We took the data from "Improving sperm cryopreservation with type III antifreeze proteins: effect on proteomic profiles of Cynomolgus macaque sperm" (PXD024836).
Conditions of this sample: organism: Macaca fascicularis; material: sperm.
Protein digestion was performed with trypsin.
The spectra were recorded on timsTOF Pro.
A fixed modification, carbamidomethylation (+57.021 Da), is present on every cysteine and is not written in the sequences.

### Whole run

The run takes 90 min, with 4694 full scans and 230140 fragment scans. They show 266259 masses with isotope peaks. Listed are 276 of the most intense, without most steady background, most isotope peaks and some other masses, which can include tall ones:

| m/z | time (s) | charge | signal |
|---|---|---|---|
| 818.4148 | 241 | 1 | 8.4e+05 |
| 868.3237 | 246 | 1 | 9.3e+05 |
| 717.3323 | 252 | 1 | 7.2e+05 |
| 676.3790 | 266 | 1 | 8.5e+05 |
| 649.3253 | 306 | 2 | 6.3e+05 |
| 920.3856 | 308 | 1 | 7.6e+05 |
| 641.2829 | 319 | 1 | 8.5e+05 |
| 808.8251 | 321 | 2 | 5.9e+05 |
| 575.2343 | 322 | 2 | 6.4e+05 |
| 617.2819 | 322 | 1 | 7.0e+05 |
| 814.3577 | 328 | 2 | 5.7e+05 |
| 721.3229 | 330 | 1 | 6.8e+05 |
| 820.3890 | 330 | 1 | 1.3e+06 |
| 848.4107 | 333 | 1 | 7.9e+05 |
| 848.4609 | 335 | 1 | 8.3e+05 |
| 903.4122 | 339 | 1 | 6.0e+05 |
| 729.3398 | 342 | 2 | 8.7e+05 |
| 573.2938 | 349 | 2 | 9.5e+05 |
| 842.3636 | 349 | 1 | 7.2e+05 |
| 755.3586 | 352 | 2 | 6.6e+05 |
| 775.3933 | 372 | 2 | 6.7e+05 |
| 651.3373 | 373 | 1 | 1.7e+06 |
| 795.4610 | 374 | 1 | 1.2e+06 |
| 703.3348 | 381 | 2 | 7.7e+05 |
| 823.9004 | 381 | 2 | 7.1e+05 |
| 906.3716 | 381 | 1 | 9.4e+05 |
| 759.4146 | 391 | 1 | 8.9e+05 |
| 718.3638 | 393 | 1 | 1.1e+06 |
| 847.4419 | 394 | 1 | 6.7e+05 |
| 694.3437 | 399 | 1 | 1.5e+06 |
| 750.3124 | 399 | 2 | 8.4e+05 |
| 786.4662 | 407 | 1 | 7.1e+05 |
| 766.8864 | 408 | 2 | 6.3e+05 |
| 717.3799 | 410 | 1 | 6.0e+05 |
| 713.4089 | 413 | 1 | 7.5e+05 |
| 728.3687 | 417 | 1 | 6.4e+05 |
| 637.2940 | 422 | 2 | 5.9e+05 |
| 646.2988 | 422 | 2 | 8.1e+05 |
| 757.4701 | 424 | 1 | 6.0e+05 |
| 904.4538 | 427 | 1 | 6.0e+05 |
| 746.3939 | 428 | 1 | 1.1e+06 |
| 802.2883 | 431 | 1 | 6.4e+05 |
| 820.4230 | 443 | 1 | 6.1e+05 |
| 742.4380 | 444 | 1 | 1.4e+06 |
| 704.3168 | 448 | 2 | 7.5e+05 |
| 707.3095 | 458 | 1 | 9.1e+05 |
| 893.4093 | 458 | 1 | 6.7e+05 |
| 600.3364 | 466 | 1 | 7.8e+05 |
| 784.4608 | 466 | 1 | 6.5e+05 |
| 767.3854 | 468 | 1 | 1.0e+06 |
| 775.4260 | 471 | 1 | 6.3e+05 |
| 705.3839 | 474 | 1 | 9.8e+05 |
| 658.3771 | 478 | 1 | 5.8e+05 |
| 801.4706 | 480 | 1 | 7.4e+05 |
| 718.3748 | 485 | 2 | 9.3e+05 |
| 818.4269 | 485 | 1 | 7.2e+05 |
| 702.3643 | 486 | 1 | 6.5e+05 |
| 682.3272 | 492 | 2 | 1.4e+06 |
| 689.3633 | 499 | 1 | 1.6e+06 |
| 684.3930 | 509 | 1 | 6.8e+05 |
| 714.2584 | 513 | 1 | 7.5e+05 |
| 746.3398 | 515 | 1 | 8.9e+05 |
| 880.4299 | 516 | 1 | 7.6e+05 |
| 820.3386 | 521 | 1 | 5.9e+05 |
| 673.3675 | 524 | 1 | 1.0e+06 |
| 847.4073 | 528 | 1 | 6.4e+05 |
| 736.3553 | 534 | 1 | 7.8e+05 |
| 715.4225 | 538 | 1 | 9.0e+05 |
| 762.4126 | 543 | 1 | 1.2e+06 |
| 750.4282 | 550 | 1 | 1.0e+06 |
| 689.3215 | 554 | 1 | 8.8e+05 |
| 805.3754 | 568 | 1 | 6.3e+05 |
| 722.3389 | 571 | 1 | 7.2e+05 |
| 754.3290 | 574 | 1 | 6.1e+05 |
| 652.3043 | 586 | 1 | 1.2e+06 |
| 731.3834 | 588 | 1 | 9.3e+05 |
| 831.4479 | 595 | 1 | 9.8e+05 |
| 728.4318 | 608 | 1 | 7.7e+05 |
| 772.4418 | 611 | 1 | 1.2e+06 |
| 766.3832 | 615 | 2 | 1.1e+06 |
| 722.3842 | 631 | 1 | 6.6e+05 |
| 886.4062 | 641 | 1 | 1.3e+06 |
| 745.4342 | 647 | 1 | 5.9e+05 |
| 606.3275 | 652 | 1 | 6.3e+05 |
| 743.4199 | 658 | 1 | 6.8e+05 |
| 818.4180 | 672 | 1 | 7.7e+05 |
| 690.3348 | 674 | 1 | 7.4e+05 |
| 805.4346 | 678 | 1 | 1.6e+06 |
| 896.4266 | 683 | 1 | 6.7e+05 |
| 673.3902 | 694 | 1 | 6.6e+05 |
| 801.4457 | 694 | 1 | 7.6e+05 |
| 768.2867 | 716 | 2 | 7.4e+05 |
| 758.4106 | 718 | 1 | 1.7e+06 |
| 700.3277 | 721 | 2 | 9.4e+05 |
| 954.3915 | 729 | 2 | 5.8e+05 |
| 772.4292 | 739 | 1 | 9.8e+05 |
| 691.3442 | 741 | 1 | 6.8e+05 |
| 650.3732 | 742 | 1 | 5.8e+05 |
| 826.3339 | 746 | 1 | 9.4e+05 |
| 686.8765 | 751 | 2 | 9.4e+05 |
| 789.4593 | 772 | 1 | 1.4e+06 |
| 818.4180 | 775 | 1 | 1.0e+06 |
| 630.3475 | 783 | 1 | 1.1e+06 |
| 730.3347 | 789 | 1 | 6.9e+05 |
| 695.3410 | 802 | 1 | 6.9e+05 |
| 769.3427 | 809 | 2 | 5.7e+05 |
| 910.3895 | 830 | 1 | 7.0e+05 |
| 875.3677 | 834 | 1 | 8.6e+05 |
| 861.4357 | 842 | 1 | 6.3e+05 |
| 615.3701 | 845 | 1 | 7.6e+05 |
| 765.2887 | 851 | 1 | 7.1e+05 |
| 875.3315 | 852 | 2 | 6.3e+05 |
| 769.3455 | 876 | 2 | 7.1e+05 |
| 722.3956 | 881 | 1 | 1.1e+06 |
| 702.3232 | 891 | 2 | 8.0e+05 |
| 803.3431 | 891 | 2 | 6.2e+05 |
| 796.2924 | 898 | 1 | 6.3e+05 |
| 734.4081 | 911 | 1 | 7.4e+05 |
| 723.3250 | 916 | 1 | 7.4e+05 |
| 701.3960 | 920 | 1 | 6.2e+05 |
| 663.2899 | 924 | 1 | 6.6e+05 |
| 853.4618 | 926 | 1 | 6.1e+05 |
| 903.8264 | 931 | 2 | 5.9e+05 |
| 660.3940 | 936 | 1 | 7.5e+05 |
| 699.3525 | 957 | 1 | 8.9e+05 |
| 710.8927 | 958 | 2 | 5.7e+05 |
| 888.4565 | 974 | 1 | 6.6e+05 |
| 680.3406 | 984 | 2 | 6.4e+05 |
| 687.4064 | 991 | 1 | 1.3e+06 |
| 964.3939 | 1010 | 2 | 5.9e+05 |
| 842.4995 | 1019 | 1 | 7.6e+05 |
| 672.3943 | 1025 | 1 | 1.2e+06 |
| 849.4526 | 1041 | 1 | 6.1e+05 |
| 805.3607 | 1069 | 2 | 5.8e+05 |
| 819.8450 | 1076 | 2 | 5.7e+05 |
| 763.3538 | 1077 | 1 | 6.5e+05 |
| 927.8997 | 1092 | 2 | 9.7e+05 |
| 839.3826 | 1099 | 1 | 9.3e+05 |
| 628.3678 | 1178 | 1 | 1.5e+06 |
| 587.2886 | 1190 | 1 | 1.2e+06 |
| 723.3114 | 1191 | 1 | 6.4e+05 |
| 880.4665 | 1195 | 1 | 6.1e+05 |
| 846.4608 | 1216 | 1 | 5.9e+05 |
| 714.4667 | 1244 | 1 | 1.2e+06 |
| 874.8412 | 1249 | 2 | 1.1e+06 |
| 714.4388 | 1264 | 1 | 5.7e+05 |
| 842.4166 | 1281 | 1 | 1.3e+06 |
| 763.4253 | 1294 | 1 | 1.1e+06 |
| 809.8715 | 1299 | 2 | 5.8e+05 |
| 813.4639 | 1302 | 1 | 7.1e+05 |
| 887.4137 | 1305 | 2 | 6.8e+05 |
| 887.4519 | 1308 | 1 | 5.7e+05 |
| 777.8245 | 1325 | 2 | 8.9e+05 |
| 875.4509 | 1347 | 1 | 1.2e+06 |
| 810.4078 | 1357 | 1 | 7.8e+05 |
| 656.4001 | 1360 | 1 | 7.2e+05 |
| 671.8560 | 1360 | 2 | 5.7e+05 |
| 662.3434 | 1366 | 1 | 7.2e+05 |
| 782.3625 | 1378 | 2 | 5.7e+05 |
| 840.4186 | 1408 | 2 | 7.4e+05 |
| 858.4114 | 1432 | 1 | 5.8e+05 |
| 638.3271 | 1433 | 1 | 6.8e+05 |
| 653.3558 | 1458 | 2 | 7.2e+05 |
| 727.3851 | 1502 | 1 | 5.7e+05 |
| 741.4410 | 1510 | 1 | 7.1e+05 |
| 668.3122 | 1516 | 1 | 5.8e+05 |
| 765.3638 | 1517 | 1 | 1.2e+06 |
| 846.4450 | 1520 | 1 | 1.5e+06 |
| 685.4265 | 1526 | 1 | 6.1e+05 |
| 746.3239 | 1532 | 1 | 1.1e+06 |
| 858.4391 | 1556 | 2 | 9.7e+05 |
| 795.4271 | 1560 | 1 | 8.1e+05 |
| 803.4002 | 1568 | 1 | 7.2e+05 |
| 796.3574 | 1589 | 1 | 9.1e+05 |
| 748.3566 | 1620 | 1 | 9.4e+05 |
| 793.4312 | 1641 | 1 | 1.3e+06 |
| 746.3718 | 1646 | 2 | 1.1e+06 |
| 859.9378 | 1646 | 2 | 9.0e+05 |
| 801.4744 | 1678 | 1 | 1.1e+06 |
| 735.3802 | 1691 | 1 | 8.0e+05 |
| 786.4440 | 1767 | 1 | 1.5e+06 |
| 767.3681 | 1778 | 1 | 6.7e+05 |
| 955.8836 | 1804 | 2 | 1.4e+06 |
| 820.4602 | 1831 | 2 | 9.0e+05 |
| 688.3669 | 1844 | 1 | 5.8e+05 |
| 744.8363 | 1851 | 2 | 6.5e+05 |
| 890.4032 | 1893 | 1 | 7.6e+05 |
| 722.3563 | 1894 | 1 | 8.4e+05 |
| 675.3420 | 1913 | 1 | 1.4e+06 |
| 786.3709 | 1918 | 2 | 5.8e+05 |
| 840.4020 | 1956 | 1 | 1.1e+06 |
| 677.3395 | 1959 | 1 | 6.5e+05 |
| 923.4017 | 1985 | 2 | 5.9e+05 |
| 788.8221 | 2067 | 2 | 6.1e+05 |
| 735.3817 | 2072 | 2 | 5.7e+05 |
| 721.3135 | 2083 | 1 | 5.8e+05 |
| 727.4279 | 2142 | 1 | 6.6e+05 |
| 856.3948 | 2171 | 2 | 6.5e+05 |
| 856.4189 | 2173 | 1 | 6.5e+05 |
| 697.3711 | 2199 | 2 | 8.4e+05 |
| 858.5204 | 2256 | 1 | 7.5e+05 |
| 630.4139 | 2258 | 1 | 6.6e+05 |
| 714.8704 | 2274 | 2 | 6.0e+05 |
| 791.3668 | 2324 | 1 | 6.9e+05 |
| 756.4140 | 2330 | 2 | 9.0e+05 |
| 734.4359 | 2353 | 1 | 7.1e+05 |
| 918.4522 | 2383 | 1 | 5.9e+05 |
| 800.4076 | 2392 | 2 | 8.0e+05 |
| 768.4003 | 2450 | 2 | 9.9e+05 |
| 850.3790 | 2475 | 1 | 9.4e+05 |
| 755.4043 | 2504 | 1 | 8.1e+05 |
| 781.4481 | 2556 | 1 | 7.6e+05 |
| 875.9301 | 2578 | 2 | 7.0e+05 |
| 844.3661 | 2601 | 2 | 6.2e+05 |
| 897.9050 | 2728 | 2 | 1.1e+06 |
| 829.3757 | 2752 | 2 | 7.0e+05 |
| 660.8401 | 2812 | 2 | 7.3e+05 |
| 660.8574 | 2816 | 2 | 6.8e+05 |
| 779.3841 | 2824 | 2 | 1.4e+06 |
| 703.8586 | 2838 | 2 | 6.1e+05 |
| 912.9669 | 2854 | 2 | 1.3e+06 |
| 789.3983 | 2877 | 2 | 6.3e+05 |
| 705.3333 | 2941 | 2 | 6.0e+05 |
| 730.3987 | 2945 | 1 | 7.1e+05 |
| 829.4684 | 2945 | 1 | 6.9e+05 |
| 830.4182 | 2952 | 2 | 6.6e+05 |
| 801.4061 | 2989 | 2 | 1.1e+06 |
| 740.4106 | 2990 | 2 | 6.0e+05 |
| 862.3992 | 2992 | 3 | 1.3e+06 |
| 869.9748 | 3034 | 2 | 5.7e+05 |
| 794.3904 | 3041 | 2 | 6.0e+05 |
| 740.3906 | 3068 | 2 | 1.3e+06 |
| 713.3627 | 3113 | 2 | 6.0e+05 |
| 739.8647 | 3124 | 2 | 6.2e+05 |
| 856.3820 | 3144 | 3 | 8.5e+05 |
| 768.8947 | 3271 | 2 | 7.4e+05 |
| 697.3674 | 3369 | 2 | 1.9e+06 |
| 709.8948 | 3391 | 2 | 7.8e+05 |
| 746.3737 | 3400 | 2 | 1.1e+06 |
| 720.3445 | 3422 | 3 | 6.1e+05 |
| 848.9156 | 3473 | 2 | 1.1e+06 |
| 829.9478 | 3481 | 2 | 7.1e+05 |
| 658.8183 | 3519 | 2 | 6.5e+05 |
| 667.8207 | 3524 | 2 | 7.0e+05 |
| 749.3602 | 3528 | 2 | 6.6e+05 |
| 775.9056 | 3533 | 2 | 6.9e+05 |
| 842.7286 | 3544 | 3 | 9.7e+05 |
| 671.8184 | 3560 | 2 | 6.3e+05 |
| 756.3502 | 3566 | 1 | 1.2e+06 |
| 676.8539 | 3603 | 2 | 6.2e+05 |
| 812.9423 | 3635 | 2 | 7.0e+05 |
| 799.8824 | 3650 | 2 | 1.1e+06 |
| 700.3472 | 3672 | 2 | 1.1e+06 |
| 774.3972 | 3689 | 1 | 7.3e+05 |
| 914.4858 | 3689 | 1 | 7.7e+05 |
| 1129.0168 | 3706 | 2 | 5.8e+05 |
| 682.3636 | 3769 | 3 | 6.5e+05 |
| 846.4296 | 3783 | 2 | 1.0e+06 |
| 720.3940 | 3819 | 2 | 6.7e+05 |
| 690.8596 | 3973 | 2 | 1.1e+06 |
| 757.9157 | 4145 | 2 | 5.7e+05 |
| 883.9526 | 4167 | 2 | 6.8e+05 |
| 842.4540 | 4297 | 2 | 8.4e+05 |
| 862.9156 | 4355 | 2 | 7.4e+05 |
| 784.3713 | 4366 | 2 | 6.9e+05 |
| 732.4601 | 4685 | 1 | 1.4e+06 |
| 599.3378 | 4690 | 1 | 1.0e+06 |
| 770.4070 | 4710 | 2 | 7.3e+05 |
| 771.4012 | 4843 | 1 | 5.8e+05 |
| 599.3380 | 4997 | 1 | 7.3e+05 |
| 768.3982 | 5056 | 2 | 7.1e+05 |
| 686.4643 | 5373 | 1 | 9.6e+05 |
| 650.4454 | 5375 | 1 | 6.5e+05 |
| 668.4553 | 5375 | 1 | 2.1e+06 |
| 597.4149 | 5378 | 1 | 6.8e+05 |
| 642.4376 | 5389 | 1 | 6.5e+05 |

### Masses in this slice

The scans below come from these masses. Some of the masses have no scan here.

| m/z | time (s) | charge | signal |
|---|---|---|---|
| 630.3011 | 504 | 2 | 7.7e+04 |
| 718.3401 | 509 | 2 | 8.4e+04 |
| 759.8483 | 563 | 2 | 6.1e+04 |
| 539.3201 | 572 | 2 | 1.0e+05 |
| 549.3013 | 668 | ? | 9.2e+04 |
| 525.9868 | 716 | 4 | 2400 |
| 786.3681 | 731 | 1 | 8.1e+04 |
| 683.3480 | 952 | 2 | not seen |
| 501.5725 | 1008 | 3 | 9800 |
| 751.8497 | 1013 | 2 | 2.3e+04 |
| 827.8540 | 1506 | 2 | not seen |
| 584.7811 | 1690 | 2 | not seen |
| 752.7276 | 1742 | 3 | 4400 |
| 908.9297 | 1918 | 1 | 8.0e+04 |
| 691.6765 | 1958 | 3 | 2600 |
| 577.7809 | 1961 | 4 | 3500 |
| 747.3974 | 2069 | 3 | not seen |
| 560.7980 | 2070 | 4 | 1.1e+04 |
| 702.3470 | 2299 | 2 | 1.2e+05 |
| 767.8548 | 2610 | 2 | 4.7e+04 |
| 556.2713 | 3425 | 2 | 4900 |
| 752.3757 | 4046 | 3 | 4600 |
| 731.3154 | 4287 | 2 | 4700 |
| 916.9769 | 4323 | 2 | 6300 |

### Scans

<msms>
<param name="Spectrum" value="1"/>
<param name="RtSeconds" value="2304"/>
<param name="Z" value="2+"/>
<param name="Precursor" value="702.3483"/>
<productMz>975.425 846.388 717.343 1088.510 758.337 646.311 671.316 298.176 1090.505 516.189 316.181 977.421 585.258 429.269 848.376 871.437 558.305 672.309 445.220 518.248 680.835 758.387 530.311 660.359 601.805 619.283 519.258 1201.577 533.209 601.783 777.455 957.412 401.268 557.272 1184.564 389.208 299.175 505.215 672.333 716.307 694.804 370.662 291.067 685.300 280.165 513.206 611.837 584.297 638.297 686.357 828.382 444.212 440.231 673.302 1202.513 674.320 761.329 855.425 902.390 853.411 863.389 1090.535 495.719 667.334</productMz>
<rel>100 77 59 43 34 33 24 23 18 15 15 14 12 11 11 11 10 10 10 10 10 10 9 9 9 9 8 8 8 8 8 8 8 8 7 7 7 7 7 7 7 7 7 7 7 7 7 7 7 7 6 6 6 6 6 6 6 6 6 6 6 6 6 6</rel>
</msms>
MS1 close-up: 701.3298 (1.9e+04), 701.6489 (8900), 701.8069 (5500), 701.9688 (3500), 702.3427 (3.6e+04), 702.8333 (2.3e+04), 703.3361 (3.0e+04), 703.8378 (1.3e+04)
Peptide call: TTLLEEAQEDVR
Conf.: very high, 99%
Close rivals: none
What each peak is: 298.18 = b3-H2O, 316.18 = b3, 389.21 = y3, 401.27 = a4, 429.27 = b4, 518.25 = y4, 530.31 = a5, 558.31 = b5, 646.31 = y5, 717.34 = y6, 758.39 = b7, 828.38 = y7-H2O, 846.39 = y7, 957.41 = y8-H2O, 975.43 = y8, 1088.51 = y9, 1184.56 = y10-NH3, 1201.58 = y10

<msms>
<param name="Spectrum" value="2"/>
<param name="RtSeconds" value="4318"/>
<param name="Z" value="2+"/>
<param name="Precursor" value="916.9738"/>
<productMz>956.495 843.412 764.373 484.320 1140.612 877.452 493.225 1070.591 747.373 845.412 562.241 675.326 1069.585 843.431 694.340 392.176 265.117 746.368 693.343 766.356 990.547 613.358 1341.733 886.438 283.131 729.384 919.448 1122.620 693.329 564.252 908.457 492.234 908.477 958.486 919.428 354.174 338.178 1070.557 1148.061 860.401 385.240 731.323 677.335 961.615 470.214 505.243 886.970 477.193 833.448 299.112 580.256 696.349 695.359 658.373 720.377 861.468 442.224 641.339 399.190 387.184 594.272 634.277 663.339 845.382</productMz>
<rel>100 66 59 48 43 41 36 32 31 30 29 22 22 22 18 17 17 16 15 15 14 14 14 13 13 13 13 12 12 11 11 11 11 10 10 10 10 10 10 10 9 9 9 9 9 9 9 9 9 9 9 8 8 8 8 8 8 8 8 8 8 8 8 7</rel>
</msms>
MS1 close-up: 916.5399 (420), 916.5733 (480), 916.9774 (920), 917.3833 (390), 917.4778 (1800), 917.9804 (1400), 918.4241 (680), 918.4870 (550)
Peptide call: TYIN(+0.98)SLAILDDEPVIR
Conf.: high, 95%
Close rivals: none
What each peak is: 265.12 = b2, 385.24 = int SLAI, 387.18 = int N(+0.98)SLA, 392.18 = int YIN(+0.98), 484.32 = y4, 493.23 = b4, 562.24 = b5-H2O, 580.26 = b5, 613.36 = y5, 675.33 = b6-H2O, 693.34 = b6, 746.37 = b7-H2O, 764.37 = b7, 843.41 = y7, 877.45 = b8, 908.48 = precursor-NH3 2+, 956.50 = y8, 990.55 = b9, 1069.59 = y9, 1122.62 = y10-H2O, 1140.61 = y10

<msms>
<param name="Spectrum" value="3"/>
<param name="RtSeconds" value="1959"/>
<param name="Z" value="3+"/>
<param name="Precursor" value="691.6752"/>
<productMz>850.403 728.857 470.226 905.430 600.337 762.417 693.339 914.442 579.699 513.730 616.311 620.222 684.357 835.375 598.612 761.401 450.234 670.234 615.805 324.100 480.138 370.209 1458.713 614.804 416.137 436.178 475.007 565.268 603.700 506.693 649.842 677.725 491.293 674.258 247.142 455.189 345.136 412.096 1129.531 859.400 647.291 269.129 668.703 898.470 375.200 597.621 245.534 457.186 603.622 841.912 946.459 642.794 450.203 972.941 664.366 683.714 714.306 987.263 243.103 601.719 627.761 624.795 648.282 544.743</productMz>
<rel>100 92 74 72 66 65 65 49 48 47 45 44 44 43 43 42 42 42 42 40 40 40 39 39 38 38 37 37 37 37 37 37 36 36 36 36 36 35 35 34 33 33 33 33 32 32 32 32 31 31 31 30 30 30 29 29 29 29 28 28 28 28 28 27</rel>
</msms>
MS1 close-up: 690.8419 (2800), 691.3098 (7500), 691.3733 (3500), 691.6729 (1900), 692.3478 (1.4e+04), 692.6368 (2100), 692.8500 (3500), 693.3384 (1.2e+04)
Peptide call: FVQGNAVEVACHPGYSLPK
Conf.: high, 90%
Close rivals: none
What each peak is: 247.14 = b2, 375.20 = b3, 565.27 = y10 2+, 614.80 = y11 2+, 648.28 = b12-NH3 2+, 664.37 = y6, 728.86 = y13 2+, 761.40 = y7, 898.47 = y8, 905.43 = y17-NH3 2+, 1129.53 = y10

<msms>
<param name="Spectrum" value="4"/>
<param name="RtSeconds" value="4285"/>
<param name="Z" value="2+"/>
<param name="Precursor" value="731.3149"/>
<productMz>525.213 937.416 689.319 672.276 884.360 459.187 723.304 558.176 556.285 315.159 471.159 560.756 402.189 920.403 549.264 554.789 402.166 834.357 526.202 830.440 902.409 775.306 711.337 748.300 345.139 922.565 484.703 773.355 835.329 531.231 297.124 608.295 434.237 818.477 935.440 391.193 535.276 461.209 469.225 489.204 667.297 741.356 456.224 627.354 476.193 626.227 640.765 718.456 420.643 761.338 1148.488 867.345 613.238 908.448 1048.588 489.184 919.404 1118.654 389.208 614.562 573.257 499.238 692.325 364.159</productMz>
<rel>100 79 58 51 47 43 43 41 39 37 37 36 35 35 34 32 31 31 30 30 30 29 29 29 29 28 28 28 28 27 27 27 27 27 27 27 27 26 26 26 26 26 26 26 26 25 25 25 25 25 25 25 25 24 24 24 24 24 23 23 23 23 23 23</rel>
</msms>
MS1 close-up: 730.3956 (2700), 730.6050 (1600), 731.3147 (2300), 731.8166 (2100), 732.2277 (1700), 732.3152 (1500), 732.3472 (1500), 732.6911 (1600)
Peptide call: SLNFSSATEPMMF
Conf.: low, 45%
Close rivals: none
What each peak is: 297.12 = y2, 525.21 = y4, 549.26 = b5, 689.32 = b7-H2O, 919.40 = b9-H2O, 920.40 = b9-NH3, 937.42 = b9, 1148.49 = b11-NH3

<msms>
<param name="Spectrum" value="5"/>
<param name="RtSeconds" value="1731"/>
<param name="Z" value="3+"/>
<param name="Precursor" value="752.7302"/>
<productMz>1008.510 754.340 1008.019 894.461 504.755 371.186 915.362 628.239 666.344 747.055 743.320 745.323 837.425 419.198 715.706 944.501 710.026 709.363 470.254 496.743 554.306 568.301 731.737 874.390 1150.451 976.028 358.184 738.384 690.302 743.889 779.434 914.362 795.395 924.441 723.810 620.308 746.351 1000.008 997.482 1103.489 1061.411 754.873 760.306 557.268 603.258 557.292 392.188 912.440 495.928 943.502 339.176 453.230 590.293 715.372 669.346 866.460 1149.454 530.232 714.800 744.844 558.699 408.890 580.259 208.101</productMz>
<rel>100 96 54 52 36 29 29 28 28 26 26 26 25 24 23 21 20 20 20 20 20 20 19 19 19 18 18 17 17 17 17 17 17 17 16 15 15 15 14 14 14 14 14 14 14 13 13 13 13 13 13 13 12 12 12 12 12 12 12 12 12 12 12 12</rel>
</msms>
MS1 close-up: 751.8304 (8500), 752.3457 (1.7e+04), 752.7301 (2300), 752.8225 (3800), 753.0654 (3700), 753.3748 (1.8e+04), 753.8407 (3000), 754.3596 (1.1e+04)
Peptide call: IQEVLSTHQVLPQNIHPM(+15.99)R
Conf.: high, 90%
Close rivals: none
What each peak is: 371.19 = b3, 419.20 = y3, 453.23 = b4-NH3, 470.25 = b4, 504.76 = y8 2+, 568.30 = b10 2+, 666.34 = y11-NH3 2+, 669.35 = y5, 747.06 = precursor-NH3 3+, 837.43 = y14 2+, 943.50 = y16 2+, 944.50 = y8-CH4SO, 976.03 = y17-CH4SO 2+, 1008.02 = y17 2+, 1008.51 = y8

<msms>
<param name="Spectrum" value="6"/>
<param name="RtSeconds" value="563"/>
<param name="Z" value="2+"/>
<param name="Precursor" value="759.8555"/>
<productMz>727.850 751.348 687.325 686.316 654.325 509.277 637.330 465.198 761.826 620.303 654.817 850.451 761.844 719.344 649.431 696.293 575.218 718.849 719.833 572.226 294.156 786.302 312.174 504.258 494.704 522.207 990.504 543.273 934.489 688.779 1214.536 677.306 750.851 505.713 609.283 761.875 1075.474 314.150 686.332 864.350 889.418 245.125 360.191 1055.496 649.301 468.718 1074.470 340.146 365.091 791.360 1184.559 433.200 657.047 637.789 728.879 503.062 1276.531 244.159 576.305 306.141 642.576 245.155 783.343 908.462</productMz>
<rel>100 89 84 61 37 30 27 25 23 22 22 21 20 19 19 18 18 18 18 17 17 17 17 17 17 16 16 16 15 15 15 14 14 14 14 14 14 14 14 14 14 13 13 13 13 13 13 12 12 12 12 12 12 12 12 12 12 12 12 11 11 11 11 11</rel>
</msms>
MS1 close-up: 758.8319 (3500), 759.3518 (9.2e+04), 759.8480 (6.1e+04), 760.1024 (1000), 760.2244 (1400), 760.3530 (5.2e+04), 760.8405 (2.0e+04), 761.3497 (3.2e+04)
Peptide call: FPGYGM(+15.99)NVQQHPK
Conf.: very high, 99%
Close rivals: none
What each peak is: 244.16 = y2, 245.13 = b2, 360.19 = y6-NH3 2+, 465.20 = b4, 509.28 = y4, 609.28 = y10 2+, 620.30 = y5-NH3, 637.33 = y5, 637.79 = y11 2+, 686.33 = y12 2+, 727.85 = precursor-CH4SO 2+, 750.85 = precursor-H2O 2+, 751.35 = precursor-NH3 2+, 850.45 = y7, 864.35 = b8-H2O, 990.50 = y9-CH4SO

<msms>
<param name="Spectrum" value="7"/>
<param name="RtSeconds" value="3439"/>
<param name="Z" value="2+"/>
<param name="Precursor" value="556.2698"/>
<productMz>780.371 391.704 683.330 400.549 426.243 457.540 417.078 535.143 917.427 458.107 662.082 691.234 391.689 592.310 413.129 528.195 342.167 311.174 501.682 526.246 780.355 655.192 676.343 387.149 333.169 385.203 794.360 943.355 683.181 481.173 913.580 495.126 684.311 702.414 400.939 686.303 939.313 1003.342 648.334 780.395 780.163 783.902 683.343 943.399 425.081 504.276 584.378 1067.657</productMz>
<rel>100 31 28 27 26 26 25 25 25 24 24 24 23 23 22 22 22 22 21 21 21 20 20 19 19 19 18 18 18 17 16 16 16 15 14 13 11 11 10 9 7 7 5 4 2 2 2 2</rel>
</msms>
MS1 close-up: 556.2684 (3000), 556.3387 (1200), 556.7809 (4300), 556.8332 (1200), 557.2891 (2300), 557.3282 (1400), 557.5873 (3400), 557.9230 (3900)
Peptide call: PPHPPCPPGR
Conf.: moderate, 65%
Close rivals: none
What each peak is: 342.17 = y6 2+, 426.24 = y4, 683.33 = y6, 686.30 = b6, 780.37 = y7, 917.43 = y8

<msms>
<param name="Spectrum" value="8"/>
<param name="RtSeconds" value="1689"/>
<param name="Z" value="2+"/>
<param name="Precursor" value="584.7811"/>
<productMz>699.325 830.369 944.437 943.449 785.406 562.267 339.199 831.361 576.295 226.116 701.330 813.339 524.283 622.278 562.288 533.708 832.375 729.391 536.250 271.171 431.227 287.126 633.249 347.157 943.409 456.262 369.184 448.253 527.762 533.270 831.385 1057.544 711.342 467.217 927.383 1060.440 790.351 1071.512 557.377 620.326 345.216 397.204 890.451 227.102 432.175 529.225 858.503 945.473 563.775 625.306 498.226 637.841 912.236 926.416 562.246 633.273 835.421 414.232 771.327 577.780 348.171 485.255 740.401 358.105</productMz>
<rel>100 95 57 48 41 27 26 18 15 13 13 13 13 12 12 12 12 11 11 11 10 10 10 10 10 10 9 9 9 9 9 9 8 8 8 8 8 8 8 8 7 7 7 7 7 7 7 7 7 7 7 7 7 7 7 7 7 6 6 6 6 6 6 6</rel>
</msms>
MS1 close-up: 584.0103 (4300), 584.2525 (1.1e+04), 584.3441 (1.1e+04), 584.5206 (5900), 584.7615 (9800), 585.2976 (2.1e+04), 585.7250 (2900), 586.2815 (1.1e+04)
Peptide call: PQIMHGCGIR
Conf.: very high, 99%
Close rivals: none
What each peak is: 226.12 = b2, 271.17 = y2-NH3, 339.20 = b3, 345.22 = y3, 432.18 = b8-H2O 2+, 536.25 = y9 2+, 562.27 = y5, 699.33 = y6, 813.34 = y7-NH3, 830.37 = y7, 926.42 = y8-NH3, 943.45 = y8, 1071.51 = y9

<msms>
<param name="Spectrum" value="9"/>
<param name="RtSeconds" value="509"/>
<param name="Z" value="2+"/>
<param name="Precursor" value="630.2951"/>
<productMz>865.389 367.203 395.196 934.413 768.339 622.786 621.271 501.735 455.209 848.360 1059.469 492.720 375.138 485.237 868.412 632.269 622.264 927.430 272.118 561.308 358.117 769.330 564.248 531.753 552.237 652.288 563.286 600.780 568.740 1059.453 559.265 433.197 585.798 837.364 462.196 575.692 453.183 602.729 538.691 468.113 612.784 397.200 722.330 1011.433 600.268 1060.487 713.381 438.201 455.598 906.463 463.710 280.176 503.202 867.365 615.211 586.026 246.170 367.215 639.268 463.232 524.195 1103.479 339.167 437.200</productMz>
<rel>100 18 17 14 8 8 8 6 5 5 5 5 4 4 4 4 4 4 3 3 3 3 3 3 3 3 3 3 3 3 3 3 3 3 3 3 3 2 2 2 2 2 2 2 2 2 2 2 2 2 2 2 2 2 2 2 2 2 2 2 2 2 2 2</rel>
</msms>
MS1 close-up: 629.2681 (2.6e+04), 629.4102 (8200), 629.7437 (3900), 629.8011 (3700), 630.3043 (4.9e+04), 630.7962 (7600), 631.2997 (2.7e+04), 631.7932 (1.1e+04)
Peptide call: SLGHPFGATGCR
Conf.: very high, 99%
Close rivals: none
What each peak is: 367.20 = a4, 375.14 = y3-NH3, 395.20 = b4, 433.20 = y8 2+, 463.23 = b10 2+, 492.72 = y9-H2O 2+, 501.74 = y9 2+, 564.25 = y5, 621.27 = y6, 768.34 = y7, 848.36 = y8-NH3, 865.39 = y8, 868.41 = b9, 1059.47 = y10

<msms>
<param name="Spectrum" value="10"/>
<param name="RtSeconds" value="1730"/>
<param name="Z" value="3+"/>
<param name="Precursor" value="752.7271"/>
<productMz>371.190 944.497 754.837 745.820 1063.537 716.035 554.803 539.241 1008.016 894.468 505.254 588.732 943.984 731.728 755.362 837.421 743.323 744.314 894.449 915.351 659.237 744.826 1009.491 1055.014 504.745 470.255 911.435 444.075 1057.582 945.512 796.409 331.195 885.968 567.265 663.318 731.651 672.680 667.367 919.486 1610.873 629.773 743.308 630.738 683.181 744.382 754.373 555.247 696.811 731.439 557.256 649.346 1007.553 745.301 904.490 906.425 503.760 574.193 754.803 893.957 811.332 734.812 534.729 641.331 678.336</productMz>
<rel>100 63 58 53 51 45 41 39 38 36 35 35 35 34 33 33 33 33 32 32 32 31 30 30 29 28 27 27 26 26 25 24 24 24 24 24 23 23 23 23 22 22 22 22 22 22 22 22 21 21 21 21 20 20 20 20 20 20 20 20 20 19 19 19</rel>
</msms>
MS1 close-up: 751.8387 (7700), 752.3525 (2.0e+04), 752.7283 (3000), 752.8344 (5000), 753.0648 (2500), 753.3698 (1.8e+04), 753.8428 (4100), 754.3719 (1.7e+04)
Same precursor as scan 5 and at about the same time. Shared peaks include scan 5's b3, b4, y8 2+, y14 2+ and y17 2+.
Peptide call: IQEVLSTHQVLPQNIHPM(+15.99)R
Conf.: high, 90%
Close rivals: none
What each peak is: 371.19 = b3, 470.26 = b4, 504.75 = y8 2+, 837.42 = y14 2+, 893.96 = y15 2+, 911.44 = y7, 919.49 = b16 2+, 944.50 = y8-CH4SO, 1008.02 = y17 2+, 1057.58 = y9-CH4SO, 1063.54 = y18-NH3 2+

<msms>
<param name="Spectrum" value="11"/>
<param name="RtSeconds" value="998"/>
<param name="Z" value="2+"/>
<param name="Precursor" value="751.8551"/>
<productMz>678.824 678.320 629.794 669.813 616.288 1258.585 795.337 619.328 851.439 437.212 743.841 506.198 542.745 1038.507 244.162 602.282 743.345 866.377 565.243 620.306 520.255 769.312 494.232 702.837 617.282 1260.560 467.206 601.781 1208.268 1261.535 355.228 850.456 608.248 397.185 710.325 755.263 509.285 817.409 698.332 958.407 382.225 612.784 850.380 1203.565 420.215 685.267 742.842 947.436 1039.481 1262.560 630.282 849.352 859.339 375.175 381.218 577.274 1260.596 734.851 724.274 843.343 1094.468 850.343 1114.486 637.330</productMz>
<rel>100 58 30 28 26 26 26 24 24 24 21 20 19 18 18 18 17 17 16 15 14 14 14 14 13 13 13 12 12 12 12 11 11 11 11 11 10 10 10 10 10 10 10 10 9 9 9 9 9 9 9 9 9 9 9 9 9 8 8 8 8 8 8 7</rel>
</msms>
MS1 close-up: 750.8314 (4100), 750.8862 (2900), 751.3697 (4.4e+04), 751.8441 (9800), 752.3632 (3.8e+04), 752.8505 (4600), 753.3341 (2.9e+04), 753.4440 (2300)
Relative to scan 6, the neutral mass is about 16.00 Da lighter. Shared peaks include scan 6's y2, y4, y5 and y7. Shifted by that mass, divided by the ion's charge: that scan's y11 2+ to 629.79, y12 2+ to 678.32.
Peptide call: FPGYGMNVQQHPK
Conf.: very high, 99%
Close rivals: none
What each peak is: 244.16 = y2, 381.22 = y3, 506.20 = int PGYGM, 509.29 = y4, 620.31 = y5-NH3, 629.79 = y11 2+, 630.28 = b11 2+, 637.33 = y5, 669.81 = b12-H2O 2+, 678.32 = y12 2+, 678.82 = b12 2+, 742.84 = precursor-H2O 2+, 743.35 = precursor-NH3 2+, 743.84 = precursor-NH3 2+ M+1, 849.35 = b8-NH3, 850.46 = y7, 866.38 = b8, 1038.51 = y9, 1258.59 = y11

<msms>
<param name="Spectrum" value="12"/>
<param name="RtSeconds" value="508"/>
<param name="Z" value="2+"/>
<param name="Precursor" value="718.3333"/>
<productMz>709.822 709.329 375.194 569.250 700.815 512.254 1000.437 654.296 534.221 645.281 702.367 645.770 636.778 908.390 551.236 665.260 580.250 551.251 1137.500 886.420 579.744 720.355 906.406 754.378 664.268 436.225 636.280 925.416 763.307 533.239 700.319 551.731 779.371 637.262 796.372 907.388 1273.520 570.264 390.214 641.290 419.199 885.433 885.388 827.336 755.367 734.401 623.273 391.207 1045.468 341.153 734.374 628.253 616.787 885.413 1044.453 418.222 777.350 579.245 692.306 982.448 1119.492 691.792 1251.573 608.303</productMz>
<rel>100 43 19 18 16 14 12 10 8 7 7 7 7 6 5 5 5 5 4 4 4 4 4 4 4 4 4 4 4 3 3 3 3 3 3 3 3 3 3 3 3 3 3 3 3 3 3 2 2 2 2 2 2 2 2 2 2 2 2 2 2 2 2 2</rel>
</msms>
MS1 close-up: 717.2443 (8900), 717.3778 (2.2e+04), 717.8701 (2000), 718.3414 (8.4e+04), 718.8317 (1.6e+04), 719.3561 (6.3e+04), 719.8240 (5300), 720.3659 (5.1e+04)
Peptide call: QGIHDMLEHGGNK
Conf.: very high, 99%
Close rivals: none
What each peak is: 375.19 = y4, 418.22 = b4-H2O, 419.20 = b4-NH3, 436.23 = b4, 512.25 = y5, 533.24 = b5-H2O, 534.22 = b5-NH3, 551.24 = b10-NH3 2+, 551.25 = b5, 569.25 = y10 2+, 579.25 = b11-H2O 2+, 579.74 = b11-NH3 2+, 580.25 = b11-NH3 2+ M+1, 616.79 = y11-H2O 2+, 623.27 = y6-H2O, 636.28 = b12-H2O 2+, 636.78 = b12-NH3 2+, 641.29 = y6, 645.28 = b12 2+, 654.30 = y12 2+, 664.27 = b6-H2O, 665.26 = b6-NH3, 709.33 = precursor-H2O 2+, 709.82 = precursor-NH3 2+, 754.38 = y7, 777.35 = b7-H2O, 885.43 = y8, 906.41 = b8-H2O, 907.39 = b8-NH3, 982.45 = y9-H2O, 1000.44 = y9, 1044.45 = b9-NH3, 1119.49 = y10-H2O, 1137.50 = y10

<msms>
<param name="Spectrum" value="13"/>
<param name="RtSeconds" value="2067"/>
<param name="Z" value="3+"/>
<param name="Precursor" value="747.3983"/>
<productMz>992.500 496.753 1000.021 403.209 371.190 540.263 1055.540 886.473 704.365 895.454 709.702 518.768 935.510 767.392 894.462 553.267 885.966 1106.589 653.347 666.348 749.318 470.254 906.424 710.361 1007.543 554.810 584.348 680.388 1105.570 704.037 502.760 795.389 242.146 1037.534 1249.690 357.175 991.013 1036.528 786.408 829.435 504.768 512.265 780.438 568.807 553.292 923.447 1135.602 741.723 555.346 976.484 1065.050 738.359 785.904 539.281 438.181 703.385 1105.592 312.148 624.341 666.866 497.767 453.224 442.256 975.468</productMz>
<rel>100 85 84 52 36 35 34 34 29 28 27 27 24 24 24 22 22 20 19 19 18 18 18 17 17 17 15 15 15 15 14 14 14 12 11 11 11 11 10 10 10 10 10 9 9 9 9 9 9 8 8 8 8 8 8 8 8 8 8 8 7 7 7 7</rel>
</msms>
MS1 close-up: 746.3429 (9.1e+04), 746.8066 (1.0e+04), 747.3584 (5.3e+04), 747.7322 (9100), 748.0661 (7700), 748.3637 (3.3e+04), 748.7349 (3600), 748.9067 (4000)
Against scan 10, the neutral mass is about 15.99 Da lighter. Recurring here: that scan's b3 and b4. Shifted by that mass, divided by the ion's charge: that scan's y7 to 895.45, y8 2+ to 496.75, y14 2+ to 829.44, y15 2+ to 885.97, y17 2+ to 1000.02.
Peptide call: IQEVLSTHQVLPQNIHPMR
Conf.: very high, 99%
Close rivals: none
What each peak is: 242.15 = b2, 357.18 = int QEV, 371.19 = b3, 403.21 = y3, 453.22 = b4-NH3, 470.25 = b4, 496.75 = y8 2+, 518.77 = b9 2+, 540.26 = y4, 553.29 = y9 2+, 653.35 = y5, 666.87 = y11 2+, 709.70 = y18 3+, 741.72 = precursor-NH3 3+, 767.39 = y6, 785.90 = y13 2+, 786.41 = y13 2+ M+1, 829.44 = y14 2+, 885.97 = y15 2+, 886.47 = y15 2+ M+1, 895.45 = y7, 935.51 = y16 2+, 975.47 = y8-NH3, 991.01 = y17-H2O 2+, 992.50 = y8, 1000.02 = y17 2+, 1036.53 = b9, 1037.53 = b9 M+1, 1055.54 = y18-NH3 2+, 1105.59 = y9, 1135.60 = b10

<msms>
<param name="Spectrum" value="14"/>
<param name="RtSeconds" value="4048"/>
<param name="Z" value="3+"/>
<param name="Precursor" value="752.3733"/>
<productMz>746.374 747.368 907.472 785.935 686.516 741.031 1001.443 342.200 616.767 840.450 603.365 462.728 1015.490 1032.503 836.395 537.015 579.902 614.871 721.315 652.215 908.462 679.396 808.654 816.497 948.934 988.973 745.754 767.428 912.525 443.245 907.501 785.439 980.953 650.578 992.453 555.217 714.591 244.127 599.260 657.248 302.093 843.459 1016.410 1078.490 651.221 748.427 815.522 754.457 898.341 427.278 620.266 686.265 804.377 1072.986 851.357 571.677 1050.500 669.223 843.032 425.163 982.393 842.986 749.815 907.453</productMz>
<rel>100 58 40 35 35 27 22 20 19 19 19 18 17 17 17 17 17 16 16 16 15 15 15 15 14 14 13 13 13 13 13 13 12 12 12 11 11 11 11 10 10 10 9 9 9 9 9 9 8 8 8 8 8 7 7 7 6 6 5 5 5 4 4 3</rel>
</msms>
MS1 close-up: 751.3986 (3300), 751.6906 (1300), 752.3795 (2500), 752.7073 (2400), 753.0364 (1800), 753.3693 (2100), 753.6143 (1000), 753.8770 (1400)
Peptide call: QPSEEDPDEGIKDLVEITLK
Conf.: high, 90%
Close rivals: none
What each peak is: 342.20 = int LVE, 425.16 = b4-NH3, 603.37 = y5, 614.87 = y11 2+, 679.40 = y12 2+, 686.27 = b6, 746.37 = precursor-H2O 3+, 785.44 = y14 2+, 815.52 = y7, 898.34 = b8, 907.47 = y16 2+, 912.53 = y8-H2O

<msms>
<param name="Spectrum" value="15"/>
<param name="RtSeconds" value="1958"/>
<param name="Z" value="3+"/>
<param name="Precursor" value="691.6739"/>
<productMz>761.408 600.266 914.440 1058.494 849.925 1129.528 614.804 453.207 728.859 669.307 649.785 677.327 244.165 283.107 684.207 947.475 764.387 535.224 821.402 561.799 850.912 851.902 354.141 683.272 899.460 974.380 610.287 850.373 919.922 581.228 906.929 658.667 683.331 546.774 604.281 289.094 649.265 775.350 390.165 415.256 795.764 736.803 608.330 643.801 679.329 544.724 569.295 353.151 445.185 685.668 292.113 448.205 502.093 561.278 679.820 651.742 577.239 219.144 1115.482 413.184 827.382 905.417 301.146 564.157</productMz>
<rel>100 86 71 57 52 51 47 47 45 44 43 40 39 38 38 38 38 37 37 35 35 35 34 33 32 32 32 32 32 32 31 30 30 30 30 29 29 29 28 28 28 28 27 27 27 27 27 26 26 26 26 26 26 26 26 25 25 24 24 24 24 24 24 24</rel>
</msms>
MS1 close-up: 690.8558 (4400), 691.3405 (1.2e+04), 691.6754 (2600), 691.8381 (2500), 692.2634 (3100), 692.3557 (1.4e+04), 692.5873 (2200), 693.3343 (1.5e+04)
The same precursor as scan 3 and at about the same time. Shared peaks include scan 3's y7, y10, y11 2+ and y13 2+.
Peptide call: FVQGNAVEVACHPGYSLPK
Conf.: very high, 99%
Close rivals: none
What each peak is: 219.14 = a2, 244.17 = y2, 600.27 = b6-NH3, 614.80 = y11 2+, 679.33 = y12 2+, 685.67 = precursor-H2O 3+, 728.86 = y13 2+, 761.41 = y7, 764.39 = y14 2+, 821.40 = y15 2+, 849.93 = y16 2+, 850.37 = b16-NH3 2+, 905.42 = y17-NH3 2+, 906.93 = b17-NH3 2+, 1058.49 = y9, 1129.53 = y10

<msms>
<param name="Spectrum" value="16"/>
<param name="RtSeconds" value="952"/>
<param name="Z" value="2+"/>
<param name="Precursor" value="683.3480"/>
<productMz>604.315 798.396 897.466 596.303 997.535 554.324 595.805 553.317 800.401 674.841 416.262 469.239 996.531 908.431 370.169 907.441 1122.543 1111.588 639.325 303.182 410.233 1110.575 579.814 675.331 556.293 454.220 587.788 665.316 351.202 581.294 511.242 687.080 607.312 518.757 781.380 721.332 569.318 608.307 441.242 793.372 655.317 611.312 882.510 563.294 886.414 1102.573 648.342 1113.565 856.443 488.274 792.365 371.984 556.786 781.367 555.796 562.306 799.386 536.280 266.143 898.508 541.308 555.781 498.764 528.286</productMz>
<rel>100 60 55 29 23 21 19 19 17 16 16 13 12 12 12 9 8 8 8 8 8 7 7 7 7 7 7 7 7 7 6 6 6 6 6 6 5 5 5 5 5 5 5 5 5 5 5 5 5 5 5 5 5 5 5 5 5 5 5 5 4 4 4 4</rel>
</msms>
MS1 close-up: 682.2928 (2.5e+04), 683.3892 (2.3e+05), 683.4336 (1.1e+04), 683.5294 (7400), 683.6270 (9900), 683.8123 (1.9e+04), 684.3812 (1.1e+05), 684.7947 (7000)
Peptide call: ASPNVVNMHLQR
Conf.: very high, 99%
Close rivals: none
What each peak is: 303.18 = y2, 370.17 = b4, 416.26 = y3, 441.24 = a5, 469.24 = b5, 498.76 = y8 2+, 536.28 = y4-NH3, 553.32 = y4, 555.80 = y9 2+, 587.79 = b11-NH3 2+, 595.81 = y10-NH3 2+, 596.30 = b11 2+, 604.32 = y10 2+, 639.33 = y11-NH3 2+, 655.32 = int PNVVNM, 665.32 = b7-NH3, 674.84 = precursor-NH3 2+, 781.38 = y6-NH3, 798.40 = y6, 897.47 = y7, 996.53 = y8, 1110.58 = y9, 1111.59 = y9 M+1

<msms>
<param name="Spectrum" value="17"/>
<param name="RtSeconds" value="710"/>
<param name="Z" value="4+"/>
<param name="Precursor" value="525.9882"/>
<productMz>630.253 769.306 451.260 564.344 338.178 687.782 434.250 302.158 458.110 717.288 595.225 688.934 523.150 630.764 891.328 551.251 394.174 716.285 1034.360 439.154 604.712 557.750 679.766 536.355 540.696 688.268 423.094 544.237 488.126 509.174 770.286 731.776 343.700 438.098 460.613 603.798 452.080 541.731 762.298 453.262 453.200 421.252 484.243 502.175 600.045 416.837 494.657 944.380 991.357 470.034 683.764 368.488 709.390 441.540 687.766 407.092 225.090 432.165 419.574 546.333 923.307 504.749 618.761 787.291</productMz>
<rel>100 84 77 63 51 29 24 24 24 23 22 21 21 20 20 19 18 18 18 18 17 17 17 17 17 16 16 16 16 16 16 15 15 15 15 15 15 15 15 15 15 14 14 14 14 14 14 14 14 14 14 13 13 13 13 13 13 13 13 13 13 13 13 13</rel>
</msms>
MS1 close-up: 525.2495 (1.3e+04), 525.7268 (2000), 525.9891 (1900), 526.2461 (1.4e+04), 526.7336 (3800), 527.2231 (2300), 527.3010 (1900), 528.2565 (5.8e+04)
Peptide call: HSILLYDCRPEESCHGK
Conf.: high, 90%
Close rivals: none
What each peak is: 338.18 = b3, 451.26 = b4, 541.73 = y9-NH3 2+, 546.33 = b5-H2O, 564.34 = b5, 595.23 = int YDCR, 630.25 = y10 2+, 687.78 = y11 2+, 709.39 = b6-H2O, 717.29 = y6, 769.31 = y12 2+

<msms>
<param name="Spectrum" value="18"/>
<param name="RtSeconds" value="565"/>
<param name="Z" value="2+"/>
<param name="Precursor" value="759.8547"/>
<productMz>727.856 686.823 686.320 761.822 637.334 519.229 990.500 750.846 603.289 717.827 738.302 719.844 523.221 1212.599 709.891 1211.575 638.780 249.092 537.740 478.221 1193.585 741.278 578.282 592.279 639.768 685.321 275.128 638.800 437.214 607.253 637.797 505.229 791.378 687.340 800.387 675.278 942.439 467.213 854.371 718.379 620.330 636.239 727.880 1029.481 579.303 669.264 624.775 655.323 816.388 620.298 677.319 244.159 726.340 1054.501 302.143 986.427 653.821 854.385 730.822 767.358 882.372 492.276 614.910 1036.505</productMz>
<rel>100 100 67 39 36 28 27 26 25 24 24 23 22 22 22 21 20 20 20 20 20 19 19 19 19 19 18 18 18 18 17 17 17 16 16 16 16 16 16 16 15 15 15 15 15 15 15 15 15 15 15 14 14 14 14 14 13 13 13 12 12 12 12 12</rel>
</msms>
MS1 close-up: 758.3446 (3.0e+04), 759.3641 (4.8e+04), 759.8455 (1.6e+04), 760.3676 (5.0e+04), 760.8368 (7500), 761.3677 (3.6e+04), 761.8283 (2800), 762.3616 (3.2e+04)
The same precursor as scan 6 and at about the same time. Shared peaks include scan 6's y5, y11 2+ and y12 2+.
Peptide call: FPGYGM(+15.99)NVQQHPK
Conf.: moderate, 75%
Close rivals: none
What each peak is: 302.14 = b3, 637.33 = y5, 637.80 = y11 2+, 669.26 = b6, 686.32 = y12 2+, 686.82 = y12 2+ M+1, 727.86 = precursor-CH4SO 2+, 750.85 = precursor-H2O 2+, 882.37 = b8, 990.50 = y9-CH4SO, 1054.50 = y9

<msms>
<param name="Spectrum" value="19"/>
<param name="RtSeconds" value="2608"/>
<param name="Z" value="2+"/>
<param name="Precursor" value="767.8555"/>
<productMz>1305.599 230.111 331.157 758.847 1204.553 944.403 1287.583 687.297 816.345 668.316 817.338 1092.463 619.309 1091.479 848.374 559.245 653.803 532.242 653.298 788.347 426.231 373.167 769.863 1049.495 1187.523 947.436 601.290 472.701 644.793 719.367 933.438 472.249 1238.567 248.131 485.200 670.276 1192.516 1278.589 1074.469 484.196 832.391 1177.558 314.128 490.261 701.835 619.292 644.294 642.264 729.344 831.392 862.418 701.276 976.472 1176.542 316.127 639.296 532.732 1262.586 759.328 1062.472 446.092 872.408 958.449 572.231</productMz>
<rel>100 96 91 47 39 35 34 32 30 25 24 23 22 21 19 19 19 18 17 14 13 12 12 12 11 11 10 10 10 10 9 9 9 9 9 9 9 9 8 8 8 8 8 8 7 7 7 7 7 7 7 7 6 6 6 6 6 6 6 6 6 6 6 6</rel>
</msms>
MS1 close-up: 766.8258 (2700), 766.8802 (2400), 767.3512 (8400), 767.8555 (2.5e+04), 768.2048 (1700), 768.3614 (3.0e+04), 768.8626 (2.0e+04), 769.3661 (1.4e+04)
Peptide call: DKEWQEQFLTPN
Conf.: very high, 99%
Close rivals: none
What each peak is: 230.11 = y2, 314.13 = y3-NH3, 316.13 = int EW, 331.16 = y3, 373.17 = b3, 426.23 = y4-H2O, 472.70 = b7 2+, 490.26 = int QFLT, 559.25 = b4, 644.29 = b10-H2O 2+, 644.79 = b10-NH3 2+, 653.30 = b10 2+, 653.80 = b10 2+ M+1, 670.28 = b5-NH3, 687.30 = b5, 701.84 = b11 2+, 719.37 = y6, 758.85 = precursor-H2O 2+, 759.33 = precursor-NH3 2+, 788.35 = a6, 816.35 = b6, 831.39 = y7-NH3, 944.40 = b7, 958.45 = y8-H2O, 976.47 = y8, 1091.48 = b8, 1187.52 = b9-NH3, 1204.55 = b9, 1287.58 = b10-H2O, 1305.60 = b10

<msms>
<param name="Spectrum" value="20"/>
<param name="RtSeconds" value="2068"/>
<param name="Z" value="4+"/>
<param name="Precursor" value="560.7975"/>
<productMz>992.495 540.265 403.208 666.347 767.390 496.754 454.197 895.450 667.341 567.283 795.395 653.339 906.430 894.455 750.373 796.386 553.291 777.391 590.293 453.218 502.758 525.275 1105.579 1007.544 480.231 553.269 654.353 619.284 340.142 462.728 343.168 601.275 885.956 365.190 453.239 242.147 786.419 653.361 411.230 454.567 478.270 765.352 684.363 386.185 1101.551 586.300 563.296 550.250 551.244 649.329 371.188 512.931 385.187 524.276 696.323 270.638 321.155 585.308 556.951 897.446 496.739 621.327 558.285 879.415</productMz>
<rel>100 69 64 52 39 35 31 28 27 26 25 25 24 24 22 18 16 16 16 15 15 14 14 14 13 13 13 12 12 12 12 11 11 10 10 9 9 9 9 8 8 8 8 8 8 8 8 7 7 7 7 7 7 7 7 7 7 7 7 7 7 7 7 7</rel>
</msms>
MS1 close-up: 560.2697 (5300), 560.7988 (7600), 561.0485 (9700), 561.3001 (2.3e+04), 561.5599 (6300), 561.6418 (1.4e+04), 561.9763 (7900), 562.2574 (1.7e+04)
Same neutral mass as scan 13, in a different charge state and at about the same time. Shared peaks include scan 13's y4, y6, y7, y8, y8 2+, y9, y9 2+ and y15 2+.
Peptide call: IQEVLSTHQVLPQNIHPMR
Conf.: very high, 99%
Close rivals: none
What each peak is: 242.15 = b2, 270.64 = y4 2+, 365.19 = int HQV, 371.19 = b3, 386.19 = y3-NH3, 403.21 = y3, 453.24 = int LPQN, 454.20 = int STHQ, 478.27 = int HQVL, 496.75 = y8 2+, 524.28 = y13 3+, 540.27 = y4, 553.29 = y9 2+, 750.37 = y6-NH3, 767.39 = y6, 777.39 = y13-NH3 2+, 885.96 = y15 2+, 895.45 = y7, 992.50 = y8, 1105.58 = y9

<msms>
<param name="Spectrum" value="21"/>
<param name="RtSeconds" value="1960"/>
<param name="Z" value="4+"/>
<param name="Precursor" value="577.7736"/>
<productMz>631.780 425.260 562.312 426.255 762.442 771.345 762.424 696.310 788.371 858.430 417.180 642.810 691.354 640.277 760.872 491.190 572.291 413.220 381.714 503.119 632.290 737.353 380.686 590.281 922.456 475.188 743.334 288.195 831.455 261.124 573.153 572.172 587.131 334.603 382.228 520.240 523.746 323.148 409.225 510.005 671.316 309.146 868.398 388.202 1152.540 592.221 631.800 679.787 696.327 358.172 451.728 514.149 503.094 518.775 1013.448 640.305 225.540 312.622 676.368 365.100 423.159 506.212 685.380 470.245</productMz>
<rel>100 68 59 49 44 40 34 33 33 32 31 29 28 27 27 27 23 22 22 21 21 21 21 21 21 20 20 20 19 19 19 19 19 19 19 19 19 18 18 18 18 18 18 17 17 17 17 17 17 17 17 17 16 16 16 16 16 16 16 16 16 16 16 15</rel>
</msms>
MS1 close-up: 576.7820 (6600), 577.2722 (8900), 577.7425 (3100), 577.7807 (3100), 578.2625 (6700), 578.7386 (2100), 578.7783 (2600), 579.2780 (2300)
Peptide call: (+43.01)-FEKGPWLQQDNCSLHHLR
Conf.: very low, 20%
Close rivals: FEK(+43.01)GPWLQQDNCSLHHLR (very low, 15%)
What each peak is (best match): 425.26 = y3, 562.31 = y4, 631.78 = y10-NH3 2+, 640.31 = y10 2+, 760.87 = y12 2+, 762.44 = y6, 771.35 = b6-NH3, 788.37 = b6, 922.46 = y7

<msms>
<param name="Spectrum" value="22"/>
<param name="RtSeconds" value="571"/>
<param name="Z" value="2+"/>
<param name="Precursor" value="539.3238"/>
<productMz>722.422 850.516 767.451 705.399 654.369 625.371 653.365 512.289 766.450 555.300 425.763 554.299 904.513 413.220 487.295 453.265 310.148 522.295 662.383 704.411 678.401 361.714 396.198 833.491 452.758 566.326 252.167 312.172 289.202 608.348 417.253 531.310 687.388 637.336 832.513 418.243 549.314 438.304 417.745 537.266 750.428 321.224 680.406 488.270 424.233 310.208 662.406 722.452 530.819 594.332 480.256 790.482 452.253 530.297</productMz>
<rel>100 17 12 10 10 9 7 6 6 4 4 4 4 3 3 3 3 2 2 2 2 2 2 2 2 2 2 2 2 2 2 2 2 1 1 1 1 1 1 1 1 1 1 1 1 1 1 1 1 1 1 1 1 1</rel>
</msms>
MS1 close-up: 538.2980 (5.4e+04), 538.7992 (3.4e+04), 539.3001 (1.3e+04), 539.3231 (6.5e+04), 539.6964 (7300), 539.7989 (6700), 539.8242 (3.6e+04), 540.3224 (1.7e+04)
Peptide call: NIKPLVTHR
Conf.: very high, 99%
Close rivals: none
What each peak is: 310.21 = int PLV, 312.17 = y2, 361.71 = y6 2+, 396.20 = y3-NH3, 413.22 = y3, 417.25 = y7-NH3 2+, 425.76 = y7 2+, 438.30 = int KPLV, 512.29 = y4, 608.35 = y5-NH3, 625.37 = y5, 704.41 = y6-H2O, 705.40 = y6-NH3, 722.42 = y6, 832.51 = y7-H2O, 833.49 = y7-NH3, 850.52 = y7

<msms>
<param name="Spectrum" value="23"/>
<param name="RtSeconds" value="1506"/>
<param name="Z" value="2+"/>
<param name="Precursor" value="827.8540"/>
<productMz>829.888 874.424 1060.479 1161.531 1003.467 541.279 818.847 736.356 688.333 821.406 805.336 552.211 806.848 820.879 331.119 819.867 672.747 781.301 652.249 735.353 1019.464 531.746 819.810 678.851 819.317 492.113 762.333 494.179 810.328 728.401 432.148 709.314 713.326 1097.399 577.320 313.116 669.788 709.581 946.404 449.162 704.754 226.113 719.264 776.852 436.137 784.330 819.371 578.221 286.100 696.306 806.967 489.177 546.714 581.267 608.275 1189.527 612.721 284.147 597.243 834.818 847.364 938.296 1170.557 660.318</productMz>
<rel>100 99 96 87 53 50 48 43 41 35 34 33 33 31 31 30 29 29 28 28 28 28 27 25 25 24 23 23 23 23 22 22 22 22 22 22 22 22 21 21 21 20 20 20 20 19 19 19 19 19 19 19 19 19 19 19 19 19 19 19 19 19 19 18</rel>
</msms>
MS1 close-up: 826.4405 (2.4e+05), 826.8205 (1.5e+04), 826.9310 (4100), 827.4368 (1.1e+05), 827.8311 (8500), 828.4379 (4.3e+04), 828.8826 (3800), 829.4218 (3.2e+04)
Peptide call: NDTYTGEWFTHQR
Conf.: very high, 99%
Close rivals: none
What each peak is: 313.12 = b3-H2O, 331.12 = b3, 494.18 = b4, 541.28 = y4, 581.27 = y9 2+, 652.25 = b6, 688.33 = y5, 713.33 = y11 2+, 762.33 = y12-NH3 2+, 781.30 = b7, 818.85 = precursor-H2O 2+, 874.42 = y6, 1003.47 = y7, 1060.48 = y8, 1097.40 = b9-NH3, 1161.53 = y9

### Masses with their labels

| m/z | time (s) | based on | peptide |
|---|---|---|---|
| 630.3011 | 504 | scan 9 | SLGHPFGATGCR |
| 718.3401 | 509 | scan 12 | QGIHDMLEHGGNK |
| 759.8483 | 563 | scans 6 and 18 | FPGYGM(+15.99)NVQQHPK |
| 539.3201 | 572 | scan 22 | NIKPLVTHR |
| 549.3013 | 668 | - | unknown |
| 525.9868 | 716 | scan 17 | HSILLYDCRPEESCHGK |
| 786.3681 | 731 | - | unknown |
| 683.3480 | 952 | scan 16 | ASPNVVNMHLQR |
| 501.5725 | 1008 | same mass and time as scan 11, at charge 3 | FPGYGMNVQQHPK |
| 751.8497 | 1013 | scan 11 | FPGYGMNVQQHPK |
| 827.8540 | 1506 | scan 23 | NDTYTGEWFTHQR |
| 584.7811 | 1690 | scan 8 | PQIMHGCGIR |
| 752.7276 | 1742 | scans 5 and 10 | IQEVLSTHQVLPQNIHPM(+15.99)R |
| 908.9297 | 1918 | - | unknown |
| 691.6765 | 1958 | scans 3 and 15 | FVQGNAVEVACHPGYSLPK |
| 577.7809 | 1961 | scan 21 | (+43.01)-FEKGPWLQQDNCSLHHLR (only a guess) |
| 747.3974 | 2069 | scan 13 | IQEVLSTHQVLPQNIHPMR |
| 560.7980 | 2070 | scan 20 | IQEVLSTHQVLPQNIHPMR |
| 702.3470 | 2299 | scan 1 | TTLLEEAQEDVR |
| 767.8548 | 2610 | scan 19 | DKEWQEQFLTPN |
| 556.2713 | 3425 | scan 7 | PPHPPCPPGR (uncertain) |
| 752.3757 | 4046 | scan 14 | QPSEEDPDEGIKDLVEITLK |
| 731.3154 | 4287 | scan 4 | SLNFSSATEPMMF (only a guess) |
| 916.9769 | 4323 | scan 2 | TYIN(+0.98)SLAILDDEPVIR |